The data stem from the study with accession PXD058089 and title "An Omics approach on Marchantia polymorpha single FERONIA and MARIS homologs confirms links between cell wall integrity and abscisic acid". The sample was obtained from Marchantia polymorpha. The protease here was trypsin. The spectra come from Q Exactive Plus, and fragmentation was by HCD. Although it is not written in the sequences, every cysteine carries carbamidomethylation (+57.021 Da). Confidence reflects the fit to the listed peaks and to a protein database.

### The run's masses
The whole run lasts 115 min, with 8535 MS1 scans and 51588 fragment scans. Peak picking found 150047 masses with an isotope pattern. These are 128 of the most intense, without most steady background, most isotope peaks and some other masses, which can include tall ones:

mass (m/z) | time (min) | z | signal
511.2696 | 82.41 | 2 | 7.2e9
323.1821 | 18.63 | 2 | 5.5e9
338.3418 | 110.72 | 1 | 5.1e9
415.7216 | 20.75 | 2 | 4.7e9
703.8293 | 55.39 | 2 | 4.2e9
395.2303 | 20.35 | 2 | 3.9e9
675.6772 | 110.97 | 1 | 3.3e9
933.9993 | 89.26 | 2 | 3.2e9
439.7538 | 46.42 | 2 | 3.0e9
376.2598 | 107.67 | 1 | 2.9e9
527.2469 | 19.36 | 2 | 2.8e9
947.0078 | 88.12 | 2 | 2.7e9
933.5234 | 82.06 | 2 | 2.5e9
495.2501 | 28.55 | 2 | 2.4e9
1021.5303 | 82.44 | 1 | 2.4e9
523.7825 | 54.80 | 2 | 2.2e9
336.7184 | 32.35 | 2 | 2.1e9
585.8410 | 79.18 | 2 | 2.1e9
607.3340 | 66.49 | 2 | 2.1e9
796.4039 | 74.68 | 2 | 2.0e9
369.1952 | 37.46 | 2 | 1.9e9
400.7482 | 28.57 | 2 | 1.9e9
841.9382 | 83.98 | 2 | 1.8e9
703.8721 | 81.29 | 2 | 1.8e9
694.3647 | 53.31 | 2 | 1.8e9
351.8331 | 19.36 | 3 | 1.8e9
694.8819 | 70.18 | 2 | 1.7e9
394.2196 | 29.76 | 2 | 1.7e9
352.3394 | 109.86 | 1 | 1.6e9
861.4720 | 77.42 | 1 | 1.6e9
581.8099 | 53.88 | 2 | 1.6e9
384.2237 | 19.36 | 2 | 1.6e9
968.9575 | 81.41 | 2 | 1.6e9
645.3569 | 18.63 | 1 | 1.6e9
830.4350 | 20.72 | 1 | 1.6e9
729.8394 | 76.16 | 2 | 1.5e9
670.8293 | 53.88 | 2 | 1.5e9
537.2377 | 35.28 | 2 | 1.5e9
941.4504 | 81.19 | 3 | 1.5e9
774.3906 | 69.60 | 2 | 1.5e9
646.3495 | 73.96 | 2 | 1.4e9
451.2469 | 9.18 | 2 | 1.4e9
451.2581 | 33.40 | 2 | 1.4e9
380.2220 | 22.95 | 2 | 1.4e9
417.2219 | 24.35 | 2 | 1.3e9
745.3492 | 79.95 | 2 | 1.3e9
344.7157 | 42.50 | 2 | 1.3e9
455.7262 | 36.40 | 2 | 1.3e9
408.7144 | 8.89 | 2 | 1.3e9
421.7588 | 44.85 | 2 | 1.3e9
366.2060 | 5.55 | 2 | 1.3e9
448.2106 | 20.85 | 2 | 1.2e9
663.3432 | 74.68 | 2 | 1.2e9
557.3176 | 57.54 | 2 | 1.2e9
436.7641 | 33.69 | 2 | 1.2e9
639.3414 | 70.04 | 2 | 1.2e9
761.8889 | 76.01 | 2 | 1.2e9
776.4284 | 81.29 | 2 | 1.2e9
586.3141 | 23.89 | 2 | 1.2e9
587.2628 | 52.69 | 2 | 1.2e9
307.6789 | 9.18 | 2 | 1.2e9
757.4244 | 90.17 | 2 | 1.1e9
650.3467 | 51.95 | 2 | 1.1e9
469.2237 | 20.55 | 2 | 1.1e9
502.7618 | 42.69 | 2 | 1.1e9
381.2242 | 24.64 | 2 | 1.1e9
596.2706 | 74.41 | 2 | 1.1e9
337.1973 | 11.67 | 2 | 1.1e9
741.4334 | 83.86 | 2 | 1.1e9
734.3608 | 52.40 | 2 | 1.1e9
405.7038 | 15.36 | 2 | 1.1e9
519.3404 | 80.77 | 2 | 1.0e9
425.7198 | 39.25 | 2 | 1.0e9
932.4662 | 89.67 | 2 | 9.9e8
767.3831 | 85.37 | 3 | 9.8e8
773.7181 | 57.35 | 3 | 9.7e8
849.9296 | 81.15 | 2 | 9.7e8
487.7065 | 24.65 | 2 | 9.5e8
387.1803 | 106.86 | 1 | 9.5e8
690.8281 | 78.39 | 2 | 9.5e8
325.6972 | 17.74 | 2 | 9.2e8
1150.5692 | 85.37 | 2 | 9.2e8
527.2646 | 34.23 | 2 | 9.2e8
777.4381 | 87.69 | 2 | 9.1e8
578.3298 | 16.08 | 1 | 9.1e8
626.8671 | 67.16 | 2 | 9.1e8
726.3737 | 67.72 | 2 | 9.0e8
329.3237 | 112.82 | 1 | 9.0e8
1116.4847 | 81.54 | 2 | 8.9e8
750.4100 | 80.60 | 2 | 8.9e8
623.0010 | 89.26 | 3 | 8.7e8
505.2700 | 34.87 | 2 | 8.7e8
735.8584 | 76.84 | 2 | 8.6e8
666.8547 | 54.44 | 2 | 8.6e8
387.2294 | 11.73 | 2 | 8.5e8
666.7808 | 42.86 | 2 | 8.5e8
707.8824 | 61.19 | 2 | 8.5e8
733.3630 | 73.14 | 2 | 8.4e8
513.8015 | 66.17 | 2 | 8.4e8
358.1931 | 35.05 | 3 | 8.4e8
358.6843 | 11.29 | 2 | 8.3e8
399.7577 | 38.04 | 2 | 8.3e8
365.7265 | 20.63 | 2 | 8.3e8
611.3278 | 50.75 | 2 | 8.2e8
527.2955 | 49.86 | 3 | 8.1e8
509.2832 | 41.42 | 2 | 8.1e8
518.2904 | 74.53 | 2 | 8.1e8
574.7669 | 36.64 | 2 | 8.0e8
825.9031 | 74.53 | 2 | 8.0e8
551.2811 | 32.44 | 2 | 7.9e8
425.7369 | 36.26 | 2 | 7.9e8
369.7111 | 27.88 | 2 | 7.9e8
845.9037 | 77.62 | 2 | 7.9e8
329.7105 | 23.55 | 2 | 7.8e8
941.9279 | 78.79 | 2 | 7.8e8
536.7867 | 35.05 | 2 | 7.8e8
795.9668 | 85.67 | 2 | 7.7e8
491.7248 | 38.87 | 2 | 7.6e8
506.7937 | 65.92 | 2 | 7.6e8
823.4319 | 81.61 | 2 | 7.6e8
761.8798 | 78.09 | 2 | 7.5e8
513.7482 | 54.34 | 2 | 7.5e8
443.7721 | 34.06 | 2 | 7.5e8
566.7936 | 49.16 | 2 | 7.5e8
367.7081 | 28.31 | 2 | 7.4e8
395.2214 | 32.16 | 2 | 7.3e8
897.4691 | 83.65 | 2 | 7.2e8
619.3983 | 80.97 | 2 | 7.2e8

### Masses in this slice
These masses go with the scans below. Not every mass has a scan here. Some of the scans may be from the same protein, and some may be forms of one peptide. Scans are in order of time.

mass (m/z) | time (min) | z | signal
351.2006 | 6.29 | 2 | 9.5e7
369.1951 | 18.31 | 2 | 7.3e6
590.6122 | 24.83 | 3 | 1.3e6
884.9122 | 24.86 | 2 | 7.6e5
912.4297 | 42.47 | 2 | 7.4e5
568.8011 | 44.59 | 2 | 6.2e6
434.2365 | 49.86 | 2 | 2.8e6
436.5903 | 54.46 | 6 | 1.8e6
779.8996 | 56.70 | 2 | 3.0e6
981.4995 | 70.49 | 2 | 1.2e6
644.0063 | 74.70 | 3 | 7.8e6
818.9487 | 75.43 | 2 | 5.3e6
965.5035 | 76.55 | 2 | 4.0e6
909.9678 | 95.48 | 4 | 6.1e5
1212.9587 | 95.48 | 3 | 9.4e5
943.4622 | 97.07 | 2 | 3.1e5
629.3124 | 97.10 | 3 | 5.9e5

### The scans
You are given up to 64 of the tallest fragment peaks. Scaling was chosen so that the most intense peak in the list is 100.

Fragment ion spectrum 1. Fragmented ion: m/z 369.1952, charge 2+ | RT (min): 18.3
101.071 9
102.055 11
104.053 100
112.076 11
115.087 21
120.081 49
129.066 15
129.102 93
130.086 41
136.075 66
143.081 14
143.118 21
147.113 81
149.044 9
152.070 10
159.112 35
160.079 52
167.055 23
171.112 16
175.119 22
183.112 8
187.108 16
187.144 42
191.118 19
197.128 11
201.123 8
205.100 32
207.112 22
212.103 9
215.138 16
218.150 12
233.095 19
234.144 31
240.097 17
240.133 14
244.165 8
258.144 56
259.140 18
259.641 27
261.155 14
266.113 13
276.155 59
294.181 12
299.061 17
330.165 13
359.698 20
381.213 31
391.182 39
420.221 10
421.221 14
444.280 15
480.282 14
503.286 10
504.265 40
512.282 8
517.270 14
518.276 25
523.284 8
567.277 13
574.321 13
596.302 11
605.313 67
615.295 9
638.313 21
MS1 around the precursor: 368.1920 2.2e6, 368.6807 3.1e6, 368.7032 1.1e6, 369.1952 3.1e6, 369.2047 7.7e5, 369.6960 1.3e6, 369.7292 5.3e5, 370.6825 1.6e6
Candidate: VADAFSK
Chance of being right: 0.95
Other candidates: none
Peak identities:
120.081 → immonium F
129.102 → y1-H2O
130.086 → y1-NH3
143.118 → a2
147.113 → y1
171.112 → b2
234.144 → y2
258.144 → a3
381.213 → y3
567.277 → y5
638.313 → y6

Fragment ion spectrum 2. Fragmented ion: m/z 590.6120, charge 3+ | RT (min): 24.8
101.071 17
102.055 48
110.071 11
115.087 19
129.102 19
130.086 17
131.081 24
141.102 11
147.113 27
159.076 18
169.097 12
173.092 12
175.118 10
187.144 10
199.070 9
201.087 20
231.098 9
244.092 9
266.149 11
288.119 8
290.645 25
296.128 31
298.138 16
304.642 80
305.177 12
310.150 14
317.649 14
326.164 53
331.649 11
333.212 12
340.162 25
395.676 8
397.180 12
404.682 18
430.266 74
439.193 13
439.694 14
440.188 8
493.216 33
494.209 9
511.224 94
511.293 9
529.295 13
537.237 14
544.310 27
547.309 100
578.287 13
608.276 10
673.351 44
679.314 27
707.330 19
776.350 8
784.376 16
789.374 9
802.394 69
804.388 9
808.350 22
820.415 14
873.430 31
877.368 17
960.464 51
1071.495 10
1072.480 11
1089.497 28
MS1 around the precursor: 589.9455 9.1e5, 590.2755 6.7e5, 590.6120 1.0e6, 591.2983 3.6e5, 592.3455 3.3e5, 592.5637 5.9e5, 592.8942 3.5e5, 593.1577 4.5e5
Candidate: ATHSNPAESAEENPSVK as its M+2 isotope
Chance of being right: 0.99
Other candidates: none
Peak identities:
102.055 → immonium E
110.071 → immonium H
129.102 → y1-H2O
130.086 → y1-NH3
131.081 → int. SA-CO
141.102 → int. PA-CO
147.113 → y1
159.076 → int. SA
169.097 → int. PA
173.092 → b2
201.087 → int. AE
244.092 → int. EN
288.119 → int. AES
296.128 → b6-NH3++
298.138 → int. PAE
304.642 → b6++
310.150 → b3
331.649 → b7-NH3++
333.212 → y3
340.162 → b7++
395.676 → b8-H2O++
397.180 → b4
404.682 → b8++
430.266 → y4
439.193 → b9-H2O++
439.694 → b9-H2O++ isotope
440.188 → int. THSN
493.216 → b5-H2O
511.224 → b5
544.310 → y5
608.276 → b6
673.351 → y6
679.314 → b7
784.376 → y7-H2O
802.394 → y7
808.350 → b8
873.430 → y8
877.368 → b9-H2O
960.464 → y9
1071.495 → y10-H2O
1072.480 → y10-NH3
1089.497 → y10

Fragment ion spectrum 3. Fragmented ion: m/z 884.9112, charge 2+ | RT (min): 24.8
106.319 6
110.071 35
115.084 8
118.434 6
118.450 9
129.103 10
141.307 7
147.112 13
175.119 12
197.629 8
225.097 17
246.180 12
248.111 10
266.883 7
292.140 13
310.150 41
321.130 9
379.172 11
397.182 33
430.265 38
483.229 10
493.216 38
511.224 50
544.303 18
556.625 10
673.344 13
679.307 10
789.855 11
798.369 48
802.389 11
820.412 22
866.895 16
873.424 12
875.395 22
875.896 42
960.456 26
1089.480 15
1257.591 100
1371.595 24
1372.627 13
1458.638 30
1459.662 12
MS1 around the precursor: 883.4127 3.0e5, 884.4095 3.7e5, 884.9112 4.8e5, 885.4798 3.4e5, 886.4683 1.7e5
Candidate: ATHSNPAESAEENPSVK as its M+1 isotope
Chance of being right: 0.99
Other candidates: none
Peak identities:
110.071 → immonium H
129.103 → y1-H2O
147.112 → y1
225.097 → int. HS
246.180 → y2
292.140 → b3-H2O
310.150 → b3
379.172 → b4-H2O
397.182 → b4
430.265 → y4
483.229 → a5
493.216 → b5-H2O
511.224 → b5
544.303 → y5
673.344 → y6
679.307 → b7
789.855 → y15-NH3++
798.369 → y15++
802.389 → y7
873.424 → y8
875.395 → precursor-H2O++
875.896 → precursor-NH3++
960.456 → y9
1257.591 → y12

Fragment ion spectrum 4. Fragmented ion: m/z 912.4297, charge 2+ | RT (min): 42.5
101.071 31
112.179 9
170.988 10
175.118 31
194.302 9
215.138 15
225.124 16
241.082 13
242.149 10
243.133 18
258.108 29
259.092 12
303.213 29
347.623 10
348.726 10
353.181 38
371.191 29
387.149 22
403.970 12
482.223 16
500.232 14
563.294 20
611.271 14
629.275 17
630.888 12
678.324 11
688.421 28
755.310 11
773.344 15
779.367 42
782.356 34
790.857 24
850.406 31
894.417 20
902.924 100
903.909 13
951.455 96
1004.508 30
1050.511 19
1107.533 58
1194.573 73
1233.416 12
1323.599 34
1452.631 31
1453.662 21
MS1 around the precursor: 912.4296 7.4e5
Candidate: ELQEESGVTATDMEKR as its M+1 isotope
Chance of being right: 0.99
Other candidates: none
Peak identities:
101.071 → immonium Q
175.118 → y1
215.138 → a2
225.124 → b2-H2O
241.082 → int. EE-H2O
242.149 → int. LQ
243.133 → b2
258.108 → int. QE
259.092 → int. EE
303.213 → y2
353.181 → b3-H2O
371.191 → b3
387.149 → int. QEE
482.223 → b4-H2O
500.232 → b4
563.294 → y4
611.271 → b5-H2O
629.275 → b5
678.324 → y5
755.310 → b7-H2O
779.367 → y6
782.356 → y14-NH3++
790.857 → y14++
850.406 → y7
902.924 → precursor-H2O++
951.455 → y8
1050.511 → y9
1107.533 → y10
1194.573 → y11

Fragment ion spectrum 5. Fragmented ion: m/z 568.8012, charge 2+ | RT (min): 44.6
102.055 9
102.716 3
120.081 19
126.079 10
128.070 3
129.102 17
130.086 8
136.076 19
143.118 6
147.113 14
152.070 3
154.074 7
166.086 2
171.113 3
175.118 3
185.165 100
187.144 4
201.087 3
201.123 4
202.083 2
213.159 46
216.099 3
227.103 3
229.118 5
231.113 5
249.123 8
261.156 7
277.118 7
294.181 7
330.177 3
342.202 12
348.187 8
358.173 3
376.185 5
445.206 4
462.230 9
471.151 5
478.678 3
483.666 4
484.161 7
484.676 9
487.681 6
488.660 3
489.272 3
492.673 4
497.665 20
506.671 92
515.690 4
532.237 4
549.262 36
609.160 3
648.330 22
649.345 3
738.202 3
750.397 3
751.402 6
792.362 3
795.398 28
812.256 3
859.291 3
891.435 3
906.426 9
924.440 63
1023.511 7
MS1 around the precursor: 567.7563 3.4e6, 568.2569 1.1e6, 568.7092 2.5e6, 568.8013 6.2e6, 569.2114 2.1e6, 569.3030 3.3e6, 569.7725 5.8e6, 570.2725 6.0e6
Candidate: LVEFVSNSNK
Chance of being right: 0.99
Other candidates: none
Peak identities:
102.055 → immonium E
120.081 → immonium F
129.102 → y1-H2O
130.086 → y1-NH3
147.113 → y1
185.165 → a2
201.123 → int. VE-CO
202.083 → int. SN
213.159 → b2
229.118 → int. VE
249.123 → int. EF-CO
261.156 → y2
277.118 → int. EF
330.177 → y3-H2O
342.202 → b3
348.187 → y3
358.173 → int. VEF-H2O
376.185 → int. VEF
445.206 → y4-NH3
462.230 → y4
489.272 → b4
532.237 → y5-NH3
549.262 → y5
648.330 → y6
795.398 → y7
906.426 → y8-H2O
924.440 → y8
1023.511 → y9

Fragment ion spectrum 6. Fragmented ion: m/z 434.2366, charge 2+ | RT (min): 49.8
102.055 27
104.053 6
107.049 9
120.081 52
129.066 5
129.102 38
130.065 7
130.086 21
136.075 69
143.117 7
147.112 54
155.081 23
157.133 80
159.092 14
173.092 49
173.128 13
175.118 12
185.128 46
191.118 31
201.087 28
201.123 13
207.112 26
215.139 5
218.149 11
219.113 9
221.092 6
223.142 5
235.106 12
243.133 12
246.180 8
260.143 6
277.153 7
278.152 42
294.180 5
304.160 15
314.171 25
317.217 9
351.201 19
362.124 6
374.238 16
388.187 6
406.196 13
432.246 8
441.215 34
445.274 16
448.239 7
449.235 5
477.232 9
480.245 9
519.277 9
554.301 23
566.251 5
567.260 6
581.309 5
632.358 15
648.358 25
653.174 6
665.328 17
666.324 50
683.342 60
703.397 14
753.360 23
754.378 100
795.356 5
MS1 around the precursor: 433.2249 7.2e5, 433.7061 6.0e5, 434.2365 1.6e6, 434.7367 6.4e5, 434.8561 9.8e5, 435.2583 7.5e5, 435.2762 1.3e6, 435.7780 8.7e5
Candidate: LAELYMK
Chance of being right: 0.99
Other candidates: none
Peak identities:
102.055 → immonium E
104.053 → immonium M
129.102 → y1-H2O
130.086 → y1-NH3
136.075 → immonium Y
147.112 → y1
157.133 → a2
173.092 → int. AE-CO
185.128 → b2
201.087 → int. AE
215.139 → int. EL-CO
243.133 → int. EL
260.143 → y2-H2O
277.153 → int. LY
278.152 → y2
314.171 → b3
388.187 → int. ELY-H2O
406.196 → int. ELY
441.215 → y3
477.232 → int. AELY
554.301 → y4
665.328 → y5-H2O
683.342 → y5
754.378 → y6

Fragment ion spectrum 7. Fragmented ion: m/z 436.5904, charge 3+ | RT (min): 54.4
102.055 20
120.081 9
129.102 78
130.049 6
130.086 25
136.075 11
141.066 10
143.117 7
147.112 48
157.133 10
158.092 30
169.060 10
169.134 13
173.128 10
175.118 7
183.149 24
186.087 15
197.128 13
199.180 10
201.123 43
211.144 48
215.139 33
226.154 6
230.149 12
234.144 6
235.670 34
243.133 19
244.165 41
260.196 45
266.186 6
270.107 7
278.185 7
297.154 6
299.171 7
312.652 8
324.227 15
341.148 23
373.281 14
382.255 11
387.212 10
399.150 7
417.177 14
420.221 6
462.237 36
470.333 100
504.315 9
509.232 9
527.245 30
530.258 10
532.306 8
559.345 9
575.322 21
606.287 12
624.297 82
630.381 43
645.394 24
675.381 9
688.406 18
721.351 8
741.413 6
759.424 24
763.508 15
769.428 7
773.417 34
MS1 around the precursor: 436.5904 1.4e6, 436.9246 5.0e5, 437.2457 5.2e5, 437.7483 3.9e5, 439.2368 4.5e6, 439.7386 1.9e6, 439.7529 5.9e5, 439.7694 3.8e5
Candidate: EGETKPPVPLLK
Chance of being right: 0.90
Other candidates: none
Peak identities:
102.055 → a1
129.102 → y1-H2O
130.086 → y1-NH3
147.112 → y1
169.060 → b2-H2O
235.670 → y4++
260.196 → y2
312.652 → b6-H2O++
324.227 → int. PLL
373.281 → y3
382.255 → y7++
399.150 → b4-H2O
470.333 → y4
504.315 → int. PPVPL
527.245 → b5-H2O
624.297 → b6-H2O
721.351 → b7-H2O
763.508 → y7

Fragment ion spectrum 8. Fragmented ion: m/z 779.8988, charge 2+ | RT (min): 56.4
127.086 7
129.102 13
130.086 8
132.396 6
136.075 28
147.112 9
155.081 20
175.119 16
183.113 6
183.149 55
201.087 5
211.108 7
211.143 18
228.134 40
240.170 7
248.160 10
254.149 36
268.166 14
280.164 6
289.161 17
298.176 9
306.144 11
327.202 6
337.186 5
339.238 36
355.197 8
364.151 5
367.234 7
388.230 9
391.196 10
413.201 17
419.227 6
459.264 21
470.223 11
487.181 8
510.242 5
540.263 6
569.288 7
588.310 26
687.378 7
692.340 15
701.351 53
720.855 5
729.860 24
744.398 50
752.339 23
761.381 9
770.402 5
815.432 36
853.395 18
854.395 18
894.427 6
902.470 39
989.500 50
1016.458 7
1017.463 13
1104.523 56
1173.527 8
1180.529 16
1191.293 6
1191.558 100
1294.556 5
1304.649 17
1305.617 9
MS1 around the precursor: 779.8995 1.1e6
Candidate: VGPLSDSSAGVEAVNR as its M+1 isotope
Chance of being right: 0.99
Other candidates: none
Peak identities:
127.086 → int. GP-CO
129.102 → a2
155.081 → int. GP
175.119 → y1
183.149 → int. PL-CO
201.087 → int. EA
211.143 → int. PL
228.134 → int. AGV
254.149 → b3
268.166 → int. GPL
280.164 → int. PLS-H2O
289.161 → y2
298.176 → int. PLS
339.238 → a4
355.197 → int. GPLS
367.234 → b4
388.230 → y3
413.201 → int. PLSD
459.264 → y4
569.288 → b6
588.310 → y5
687.378 → y6
692.340 → y14-H2O++
701.351 → y14++
720.855 → y15-H2O++
729.860 → y15++
744.398 → y7
815.432 → y8
853.395 → b10-H2O
854.395 → b10-H2O isotope
902.470 → y9
989.500 → y10
1104.523 → y11
1191.558 → y12
1304.649 → y13

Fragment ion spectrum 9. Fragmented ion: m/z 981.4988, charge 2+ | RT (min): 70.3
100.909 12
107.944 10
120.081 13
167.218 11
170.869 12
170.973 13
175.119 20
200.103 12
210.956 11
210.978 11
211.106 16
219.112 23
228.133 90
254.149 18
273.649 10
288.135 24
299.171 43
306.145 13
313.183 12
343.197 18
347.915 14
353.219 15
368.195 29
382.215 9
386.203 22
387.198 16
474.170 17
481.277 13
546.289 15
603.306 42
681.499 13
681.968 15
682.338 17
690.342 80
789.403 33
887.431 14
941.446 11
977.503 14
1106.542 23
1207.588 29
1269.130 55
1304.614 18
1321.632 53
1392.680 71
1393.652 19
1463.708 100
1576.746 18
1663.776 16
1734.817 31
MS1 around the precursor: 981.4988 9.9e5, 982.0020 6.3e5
Candidate: VQASIAANTW[Dioxidation]VVSGPSQSK
Chance of being right: 0.90
Other candidates: none
Peak identities:
200.103 → int. QA
211.106 → b2-NH3
228.133 → b2
299.171 → b3
343.197 → int. ASIA
368.195 → b4-H2O
386.203 → b4
481.277 → b5-H2O
546.289 → y5
603.306 → y6
690.342 → y7
789.403 → y8
1106.542 → y10
1207.588 → y11
1304.614 → y12-NH3
1321.632 → y12
1392.680 → y13
1463.708 → y14

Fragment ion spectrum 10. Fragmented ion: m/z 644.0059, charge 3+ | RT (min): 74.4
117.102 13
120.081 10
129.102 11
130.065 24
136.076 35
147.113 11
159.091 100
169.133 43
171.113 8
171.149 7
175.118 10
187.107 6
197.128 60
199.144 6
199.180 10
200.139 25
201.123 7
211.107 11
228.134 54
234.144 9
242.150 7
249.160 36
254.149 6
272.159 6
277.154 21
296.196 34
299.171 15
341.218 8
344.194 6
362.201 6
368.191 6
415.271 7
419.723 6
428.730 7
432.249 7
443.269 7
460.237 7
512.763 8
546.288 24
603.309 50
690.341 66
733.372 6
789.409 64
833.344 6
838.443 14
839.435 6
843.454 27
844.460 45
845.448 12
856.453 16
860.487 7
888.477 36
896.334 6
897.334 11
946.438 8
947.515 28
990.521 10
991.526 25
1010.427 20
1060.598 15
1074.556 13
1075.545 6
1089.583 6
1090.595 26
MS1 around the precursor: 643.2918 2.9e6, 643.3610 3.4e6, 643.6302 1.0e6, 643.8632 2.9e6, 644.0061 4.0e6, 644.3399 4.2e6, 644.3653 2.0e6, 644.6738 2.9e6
Compared with scan 9, this peptide measures about 31.99 Da lighter. The peaks in common include scan 9's b2, b3, y5, y6, y7 and y8. Shifted by that mass: scan 9's y10 to 1074.556.
Candidate: VQASIAANTWVVSGPSQSK
Chance of being right: 0.99
Other candidates: none
Peak identities:
129.102 → y1-H2O
147.113 → y1
159.091 → immonium W
171.149 → int. VV-CO
187.107 → int. VS
199.144 → int. VV
200.139 → a2
201.123 → int. SI
211.107 → b2-NH3
228.134 → b2
234.144 → y2
254.149 → int. ASI-H2O
272.159 → int. ASI
299.171 → b3
344.194 → y3-H2O
362.201 → y3
368.191 → b4-H2O
546.288 → y5
603.309 → y6
690.341 → y7
789.409 → y8
838.443 → b9-H2O
856.453 → b9
888.477 → y9
1074.556 → y10

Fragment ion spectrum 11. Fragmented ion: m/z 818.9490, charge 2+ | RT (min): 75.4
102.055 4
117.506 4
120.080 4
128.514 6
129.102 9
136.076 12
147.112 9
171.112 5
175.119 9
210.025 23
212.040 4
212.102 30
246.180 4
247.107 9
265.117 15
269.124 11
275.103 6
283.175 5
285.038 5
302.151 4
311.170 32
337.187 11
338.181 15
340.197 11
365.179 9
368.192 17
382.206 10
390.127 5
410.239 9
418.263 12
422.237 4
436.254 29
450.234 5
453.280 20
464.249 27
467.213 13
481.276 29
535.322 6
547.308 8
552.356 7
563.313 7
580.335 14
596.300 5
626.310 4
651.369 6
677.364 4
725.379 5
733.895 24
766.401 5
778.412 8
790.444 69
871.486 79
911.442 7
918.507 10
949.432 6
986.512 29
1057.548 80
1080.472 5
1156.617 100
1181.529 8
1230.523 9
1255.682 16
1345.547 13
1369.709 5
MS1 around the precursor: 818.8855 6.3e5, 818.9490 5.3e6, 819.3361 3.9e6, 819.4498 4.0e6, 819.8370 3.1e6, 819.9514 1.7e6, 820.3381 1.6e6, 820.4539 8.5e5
Candidate: LGPNVVADPNLETAVK
Chance of being right: 0.99
Other candidates: none
Peak identities:
102.055 → immonium E
129.102 → y1-H2O
147.112 → y1
171.112 → b2
212.102 → int. PN
246.180 → y2
269.124 → int. GPN
311.170 → int. PNV
365.179 → b4-NH3
368.192 → int. GPNV
382.206 → b4
410.239 → int. PNVV
418.263 → y4
453.280 → a5
464.249 → b5-NH3
481.276 → b5
547.308 → y5
563.313 → b6-NH3
580.335 → b6
596.300 → int. PNVVAD
626.310 → int. PNLETA
725.379 → y14-NH3++
733.895 → y14++
766.401 → b8
871.486 → y8
986.512 → y9
1057.548 → y10
1156.617 → y11
1255.682 → y12
1369.709 → y13

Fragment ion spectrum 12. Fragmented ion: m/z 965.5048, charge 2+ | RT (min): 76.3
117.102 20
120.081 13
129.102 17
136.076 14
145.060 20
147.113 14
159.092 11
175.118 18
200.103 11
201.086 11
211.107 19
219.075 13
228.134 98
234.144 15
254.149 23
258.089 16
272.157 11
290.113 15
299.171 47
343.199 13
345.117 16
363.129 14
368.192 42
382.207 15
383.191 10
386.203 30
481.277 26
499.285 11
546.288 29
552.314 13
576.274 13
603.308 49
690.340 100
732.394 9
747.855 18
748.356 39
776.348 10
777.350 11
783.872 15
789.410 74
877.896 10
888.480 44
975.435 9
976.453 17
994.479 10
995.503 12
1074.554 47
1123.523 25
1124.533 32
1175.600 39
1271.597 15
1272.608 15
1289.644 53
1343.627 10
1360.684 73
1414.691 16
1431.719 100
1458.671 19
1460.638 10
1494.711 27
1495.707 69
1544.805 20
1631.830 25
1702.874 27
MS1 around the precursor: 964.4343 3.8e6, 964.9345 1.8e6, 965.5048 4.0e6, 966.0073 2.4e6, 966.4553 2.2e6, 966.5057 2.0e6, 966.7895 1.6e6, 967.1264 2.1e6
The same neutral mass as scan 10, in a different charge state, but 2 min later. Recurring here: that scan's y1, y2, y5, y6, y7, y8, y9 and y10.
Candidate: VQASIAANTWVVSGPSQSK
Chance of being right: 0.99
Other candidates: none
Peak identities:
129.102 → y1-H2O
145.060 → int. SG
147.113 → y1
159.092 → immonium W
200.103 → int. QA
211.107 → b2-NH3
228.134 → b2
234.144 → y2
254.149 → int. ASI-H2O
272.157 → int. ASI
299.171 → b3
343.199 → int. ASIA
368.192 → b4-H2O
386.203 → b4
481.277 → b5-H2O
499.285 → b5
546.288 → y5
552.314 → b6-H2O
603.308 → y6
690.340 → y7
789.410 → y8
888.480 → y9
1074.554 → y10
1175.600 → y11
1272.608 → y12-NH3
1289.644 → y12
1360.684 → y13
1414.691 → y14-NH3
1431.719 → y14
1544.805 → y15
1631.830 → y16
1702.874 → y17

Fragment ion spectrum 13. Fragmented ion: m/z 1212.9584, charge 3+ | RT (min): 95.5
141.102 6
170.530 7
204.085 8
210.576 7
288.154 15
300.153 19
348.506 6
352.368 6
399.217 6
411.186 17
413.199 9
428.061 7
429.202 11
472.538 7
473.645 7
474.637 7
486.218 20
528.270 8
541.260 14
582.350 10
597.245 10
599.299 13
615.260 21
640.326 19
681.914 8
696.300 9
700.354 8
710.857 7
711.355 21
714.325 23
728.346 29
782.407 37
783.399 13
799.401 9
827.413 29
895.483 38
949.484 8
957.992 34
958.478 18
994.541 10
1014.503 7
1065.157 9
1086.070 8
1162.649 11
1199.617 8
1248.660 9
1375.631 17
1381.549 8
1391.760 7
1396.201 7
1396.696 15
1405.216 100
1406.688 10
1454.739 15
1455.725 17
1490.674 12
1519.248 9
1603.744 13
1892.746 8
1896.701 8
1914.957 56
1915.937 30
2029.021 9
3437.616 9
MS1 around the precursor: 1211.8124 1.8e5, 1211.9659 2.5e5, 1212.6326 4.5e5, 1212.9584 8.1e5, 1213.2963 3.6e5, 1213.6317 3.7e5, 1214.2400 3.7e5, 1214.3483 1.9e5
Candidate: IADEGLEVPTDVQVAAIPTILDGHDAAIQSFTGSGK as its M+1 isotope
Chance of being right: 0.90
Other candidates: none
Peak identities:
300.153 → b3
411.186 → b4-H2O
413.199 → int. VPTD
429.202 → b4
486.218 → b5
541.260 → int. PTDVQ
599.299 → b6
640.326 → int. PTDVQV
700.354 → a7
728.346 → b7
827.413 → b8
949.484 → y19-NH3++
957.992 → y19++
1014.503 → y20++
1248.660 → y25++
1396.201 → y28-H2O++
1396.696 → y28-NH3++
1405.216 → y28++
1454.739 → y29++
1490.674 → y15
1519.248 → y30++
1603.744 → y16
1914.957 → y19

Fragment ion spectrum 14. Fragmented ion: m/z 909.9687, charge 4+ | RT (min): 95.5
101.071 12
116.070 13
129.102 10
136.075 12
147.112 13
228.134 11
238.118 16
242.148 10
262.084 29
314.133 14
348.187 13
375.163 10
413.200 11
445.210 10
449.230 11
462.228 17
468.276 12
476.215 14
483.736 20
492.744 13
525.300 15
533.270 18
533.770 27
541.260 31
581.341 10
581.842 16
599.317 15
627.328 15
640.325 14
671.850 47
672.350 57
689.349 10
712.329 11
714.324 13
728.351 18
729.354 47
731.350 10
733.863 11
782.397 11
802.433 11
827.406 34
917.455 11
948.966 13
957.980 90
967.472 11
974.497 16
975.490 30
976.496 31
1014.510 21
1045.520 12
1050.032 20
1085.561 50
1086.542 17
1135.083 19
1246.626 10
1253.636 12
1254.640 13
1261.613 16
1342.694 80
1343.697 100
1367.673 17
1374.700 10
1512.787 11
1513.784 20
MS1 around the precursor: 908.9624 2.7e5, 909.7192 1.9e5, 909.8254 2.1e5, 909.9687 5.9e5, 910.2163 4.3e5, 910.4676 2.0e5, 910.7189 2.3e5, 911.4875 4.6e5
Candidate: IADEGLEVPTDVQVAAIPTILDGHDAAIQSFTGSGK as its M+1 isotope
Chance of being right: 0.90
Other candidates: none
Peak identities:
101.071 → immonium Q
129.102 → y1-H2O
147.112 → y1
242.148 → int. VAA
314.133 → int. PTD
348.187 → y4
413.200 → int. VPTD
449.230 → y5
533.770 → y11++
541.260 → int. PTDVQ
640.325 → int. PTDVQV
728.351 → b7
729.354 → b7 isotope
827.406 → b8
948.966 → y19-H2O++
957.980 → y19++
1014.510 → y20++
1050.032 → y21++
1085.561 → y22++
1135.083 → y23++
1367.673 → b13

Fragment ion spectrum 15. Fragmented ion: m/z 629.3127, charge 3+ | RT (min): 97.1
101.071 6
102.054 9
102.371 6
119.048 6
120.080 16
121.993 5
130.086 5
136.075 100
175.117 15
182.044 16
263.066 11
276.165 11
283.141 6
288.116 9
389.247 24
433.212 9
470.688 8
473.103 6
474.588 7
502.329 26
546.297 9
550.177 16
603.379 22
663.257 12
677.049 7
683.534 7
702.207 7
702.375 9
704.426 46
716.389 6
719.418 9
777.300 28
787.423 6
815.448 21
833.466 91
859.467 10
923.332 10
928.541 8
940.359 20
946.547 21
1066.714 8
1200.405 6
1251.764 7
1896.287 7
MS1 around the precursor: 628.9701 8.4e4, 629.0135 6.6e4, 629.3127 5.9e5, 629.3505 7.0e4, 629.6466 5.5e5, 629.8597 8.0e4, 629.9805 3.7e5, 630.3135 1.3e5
Candidate: DM[Oxidation]TDALNYLETTLLTR
Chance of being right: 0.99
Other candidates: none
Peak identities:
102.054 → immonium E
136.075 → immonium Y
175.117 → y1
263.066 → b2
276.165 → y2
288.116 → int. TDA
389.247 → y3
502.329 → y4
546.297 → y9-H2O++
550.177 → b5
603.379 → y5
663.257 → b6
704.426 → y6
777.300 → b7
815.448 → y7-H2O
833.466 → y7
923.332 → b8-NH3
928.541 → y8-H2O
940.359 → b8
946.547 → y8

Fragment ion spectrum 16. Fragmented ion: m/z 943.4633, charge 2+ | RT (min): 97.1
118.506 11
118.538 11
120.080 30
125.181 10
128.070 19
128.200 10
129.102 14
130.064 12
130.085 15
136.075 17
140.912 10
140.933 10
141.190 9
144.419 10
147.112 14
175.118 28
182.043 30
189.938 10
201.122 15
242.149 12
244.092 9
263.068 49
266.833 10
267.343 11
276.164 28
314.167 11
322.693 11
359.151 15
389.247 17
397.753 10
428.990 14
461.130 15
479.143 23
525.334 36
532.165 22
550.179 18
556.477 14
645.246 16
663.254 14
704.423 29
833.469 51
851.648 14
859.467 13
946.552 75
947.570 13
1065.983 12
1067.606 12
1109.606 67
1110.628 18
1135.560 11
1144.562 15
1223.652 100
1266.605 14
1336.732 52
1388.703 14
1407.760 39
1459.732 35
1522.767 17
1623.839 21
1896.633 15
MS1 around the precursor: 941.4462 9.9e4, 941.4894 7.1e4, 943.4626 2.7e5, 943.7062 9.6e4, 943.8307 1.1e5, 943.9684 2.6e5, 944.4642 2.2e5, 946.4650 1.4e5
Same neutral mass as scan 15, at another charge and at about the same time. Recurring here: scan 15's b5, b6, y1, y2, y3, y6, y7 and y8.
Candidate: DM[Oxidation]TDALNYLETTLLTR
Chance of being right: 0.99
Other candidates: none
Peak identities:
136.075 → immonium Y
175.118 → y1
263.068 → b2
276.164 → y2
389.247 → y3
461.130 → b4-H2O
479.143 → b4
532.165 → b5-H2O
550.179 → b5
645.246 → b6-H2O
663.254 → b6
704.423 → y6
833.469 → y7
946.552 → y8
1109.606 → y9
1223.652 → y10
1336.732 → y11
1407.760 → y12
1623.839 → y14

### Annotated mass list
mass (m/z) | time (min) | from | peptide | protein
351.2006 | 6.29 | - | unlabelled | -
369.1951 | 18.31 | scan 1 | VADAFSK | Glycerol-3-phosphate dehydrogenase [NAD(+)] (A0AAF6BWD8)
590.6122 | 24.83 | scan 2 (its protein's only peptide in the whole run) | ATHSNPAESAEENPSVK as its M+2 isotope | RNA helicase (A0A176VW14) (rests on one peptide)
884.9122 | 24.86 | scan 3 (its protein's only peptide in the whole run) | ATHSNPAESAEENPSVK as its M+1 isotope | RNA helicase (A0A176VW14) (rests on one peptide)
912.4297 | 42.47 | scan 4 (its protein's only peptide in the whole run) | ELQEESGVTATDMEKR as its M+1 isotope | Oxidized purine nucleoside triphosphate hydrolase (A0A176W0Z9) (rests on one peptide)
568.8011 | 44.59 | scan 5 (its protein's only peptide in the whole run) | LVEFVSNSNK | Endoplasmic reticulum vesicle transporter C-terminal domain-containing protein (A0A176W3S6) (rests on one peptide)
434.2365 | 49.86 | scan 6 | LAELYMK | MalT-like TPR region domain-containing protein (A0A2R6WUZ1)
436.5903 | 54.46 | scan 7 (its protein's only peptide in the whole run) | EGETKPPVPLLK | DNA-directed DNA polymerase (A0A176VUN3) (rests on one peptide)
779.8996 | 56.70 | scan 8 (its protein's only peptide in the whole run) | VGPLSDSSAGVEAVNR as its M+1 isotope | RNA helicase (A0A176VW14) (rests on one peptide)
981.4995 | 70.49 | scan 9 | VQASIAANTW[Dioxidation]VVSGPSQSK | Nascent polypeptide-associated complex subunit beta (A0AAF6AMH8)
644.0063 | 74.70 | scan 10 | VQASIAANTWVVSGPSQSK | Nascent polypeptide-associated complex subunit beta (A0AAF6AMH8)
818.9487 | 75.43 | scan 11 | LGPNVVADPNLETAVK | Glycerol-3-phosphate dehydrogenase [NAD(+)] (A0AAF6BWD8)
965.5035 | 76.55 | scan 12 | VQASIAANTWVVSGPSQSK | Nascent polypeptide-associated complex subunit beta (A0AAF6AMH8)
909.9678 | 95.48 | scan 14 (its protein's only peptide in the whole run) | IADEGLEVPTDVQVAAIPTILDGHDAAIQSFTGSGK as its M+1 isotope | RNA helicase (A0A176VW14) (rests on one peptide)
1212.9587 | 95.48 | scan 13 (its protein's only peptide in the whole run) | IADEGLEVPTDVQVAAIPTILDGHDAAIQSFTGSGK as its M+1 isotope | RNA helicase (A0A176VW14) (rests on one peptide)
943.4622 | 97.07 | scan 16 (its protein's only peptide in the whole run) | DM[Oxidation]TDALNYLETTLLTR | Glutathione transferase (A0A176VI84) (rests on one peptide)
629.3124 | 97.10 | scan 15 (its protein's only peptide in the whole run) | DM[Oxidation]TDALNYLETTLLTR | Glutathione transferase (A0A176VI84) (rests on one peptide)

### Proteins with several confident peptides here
- Scans 1 and 11: 2 peptides of Glycerol-3-phosphate dehydrogenase [NAD(+)] (Mp_7g05390, A0AAF6BWD8). These scans cover residues 187-202 and 391-397 of its 522 residues.
- Scans 2, 3, 8, 13 and 14: 3 peptides of RNA helicase (AXG93_4343s1000, A0A176VW14). These scans cover residues 118-153, 165-180 and 297-313 of its 584 residues.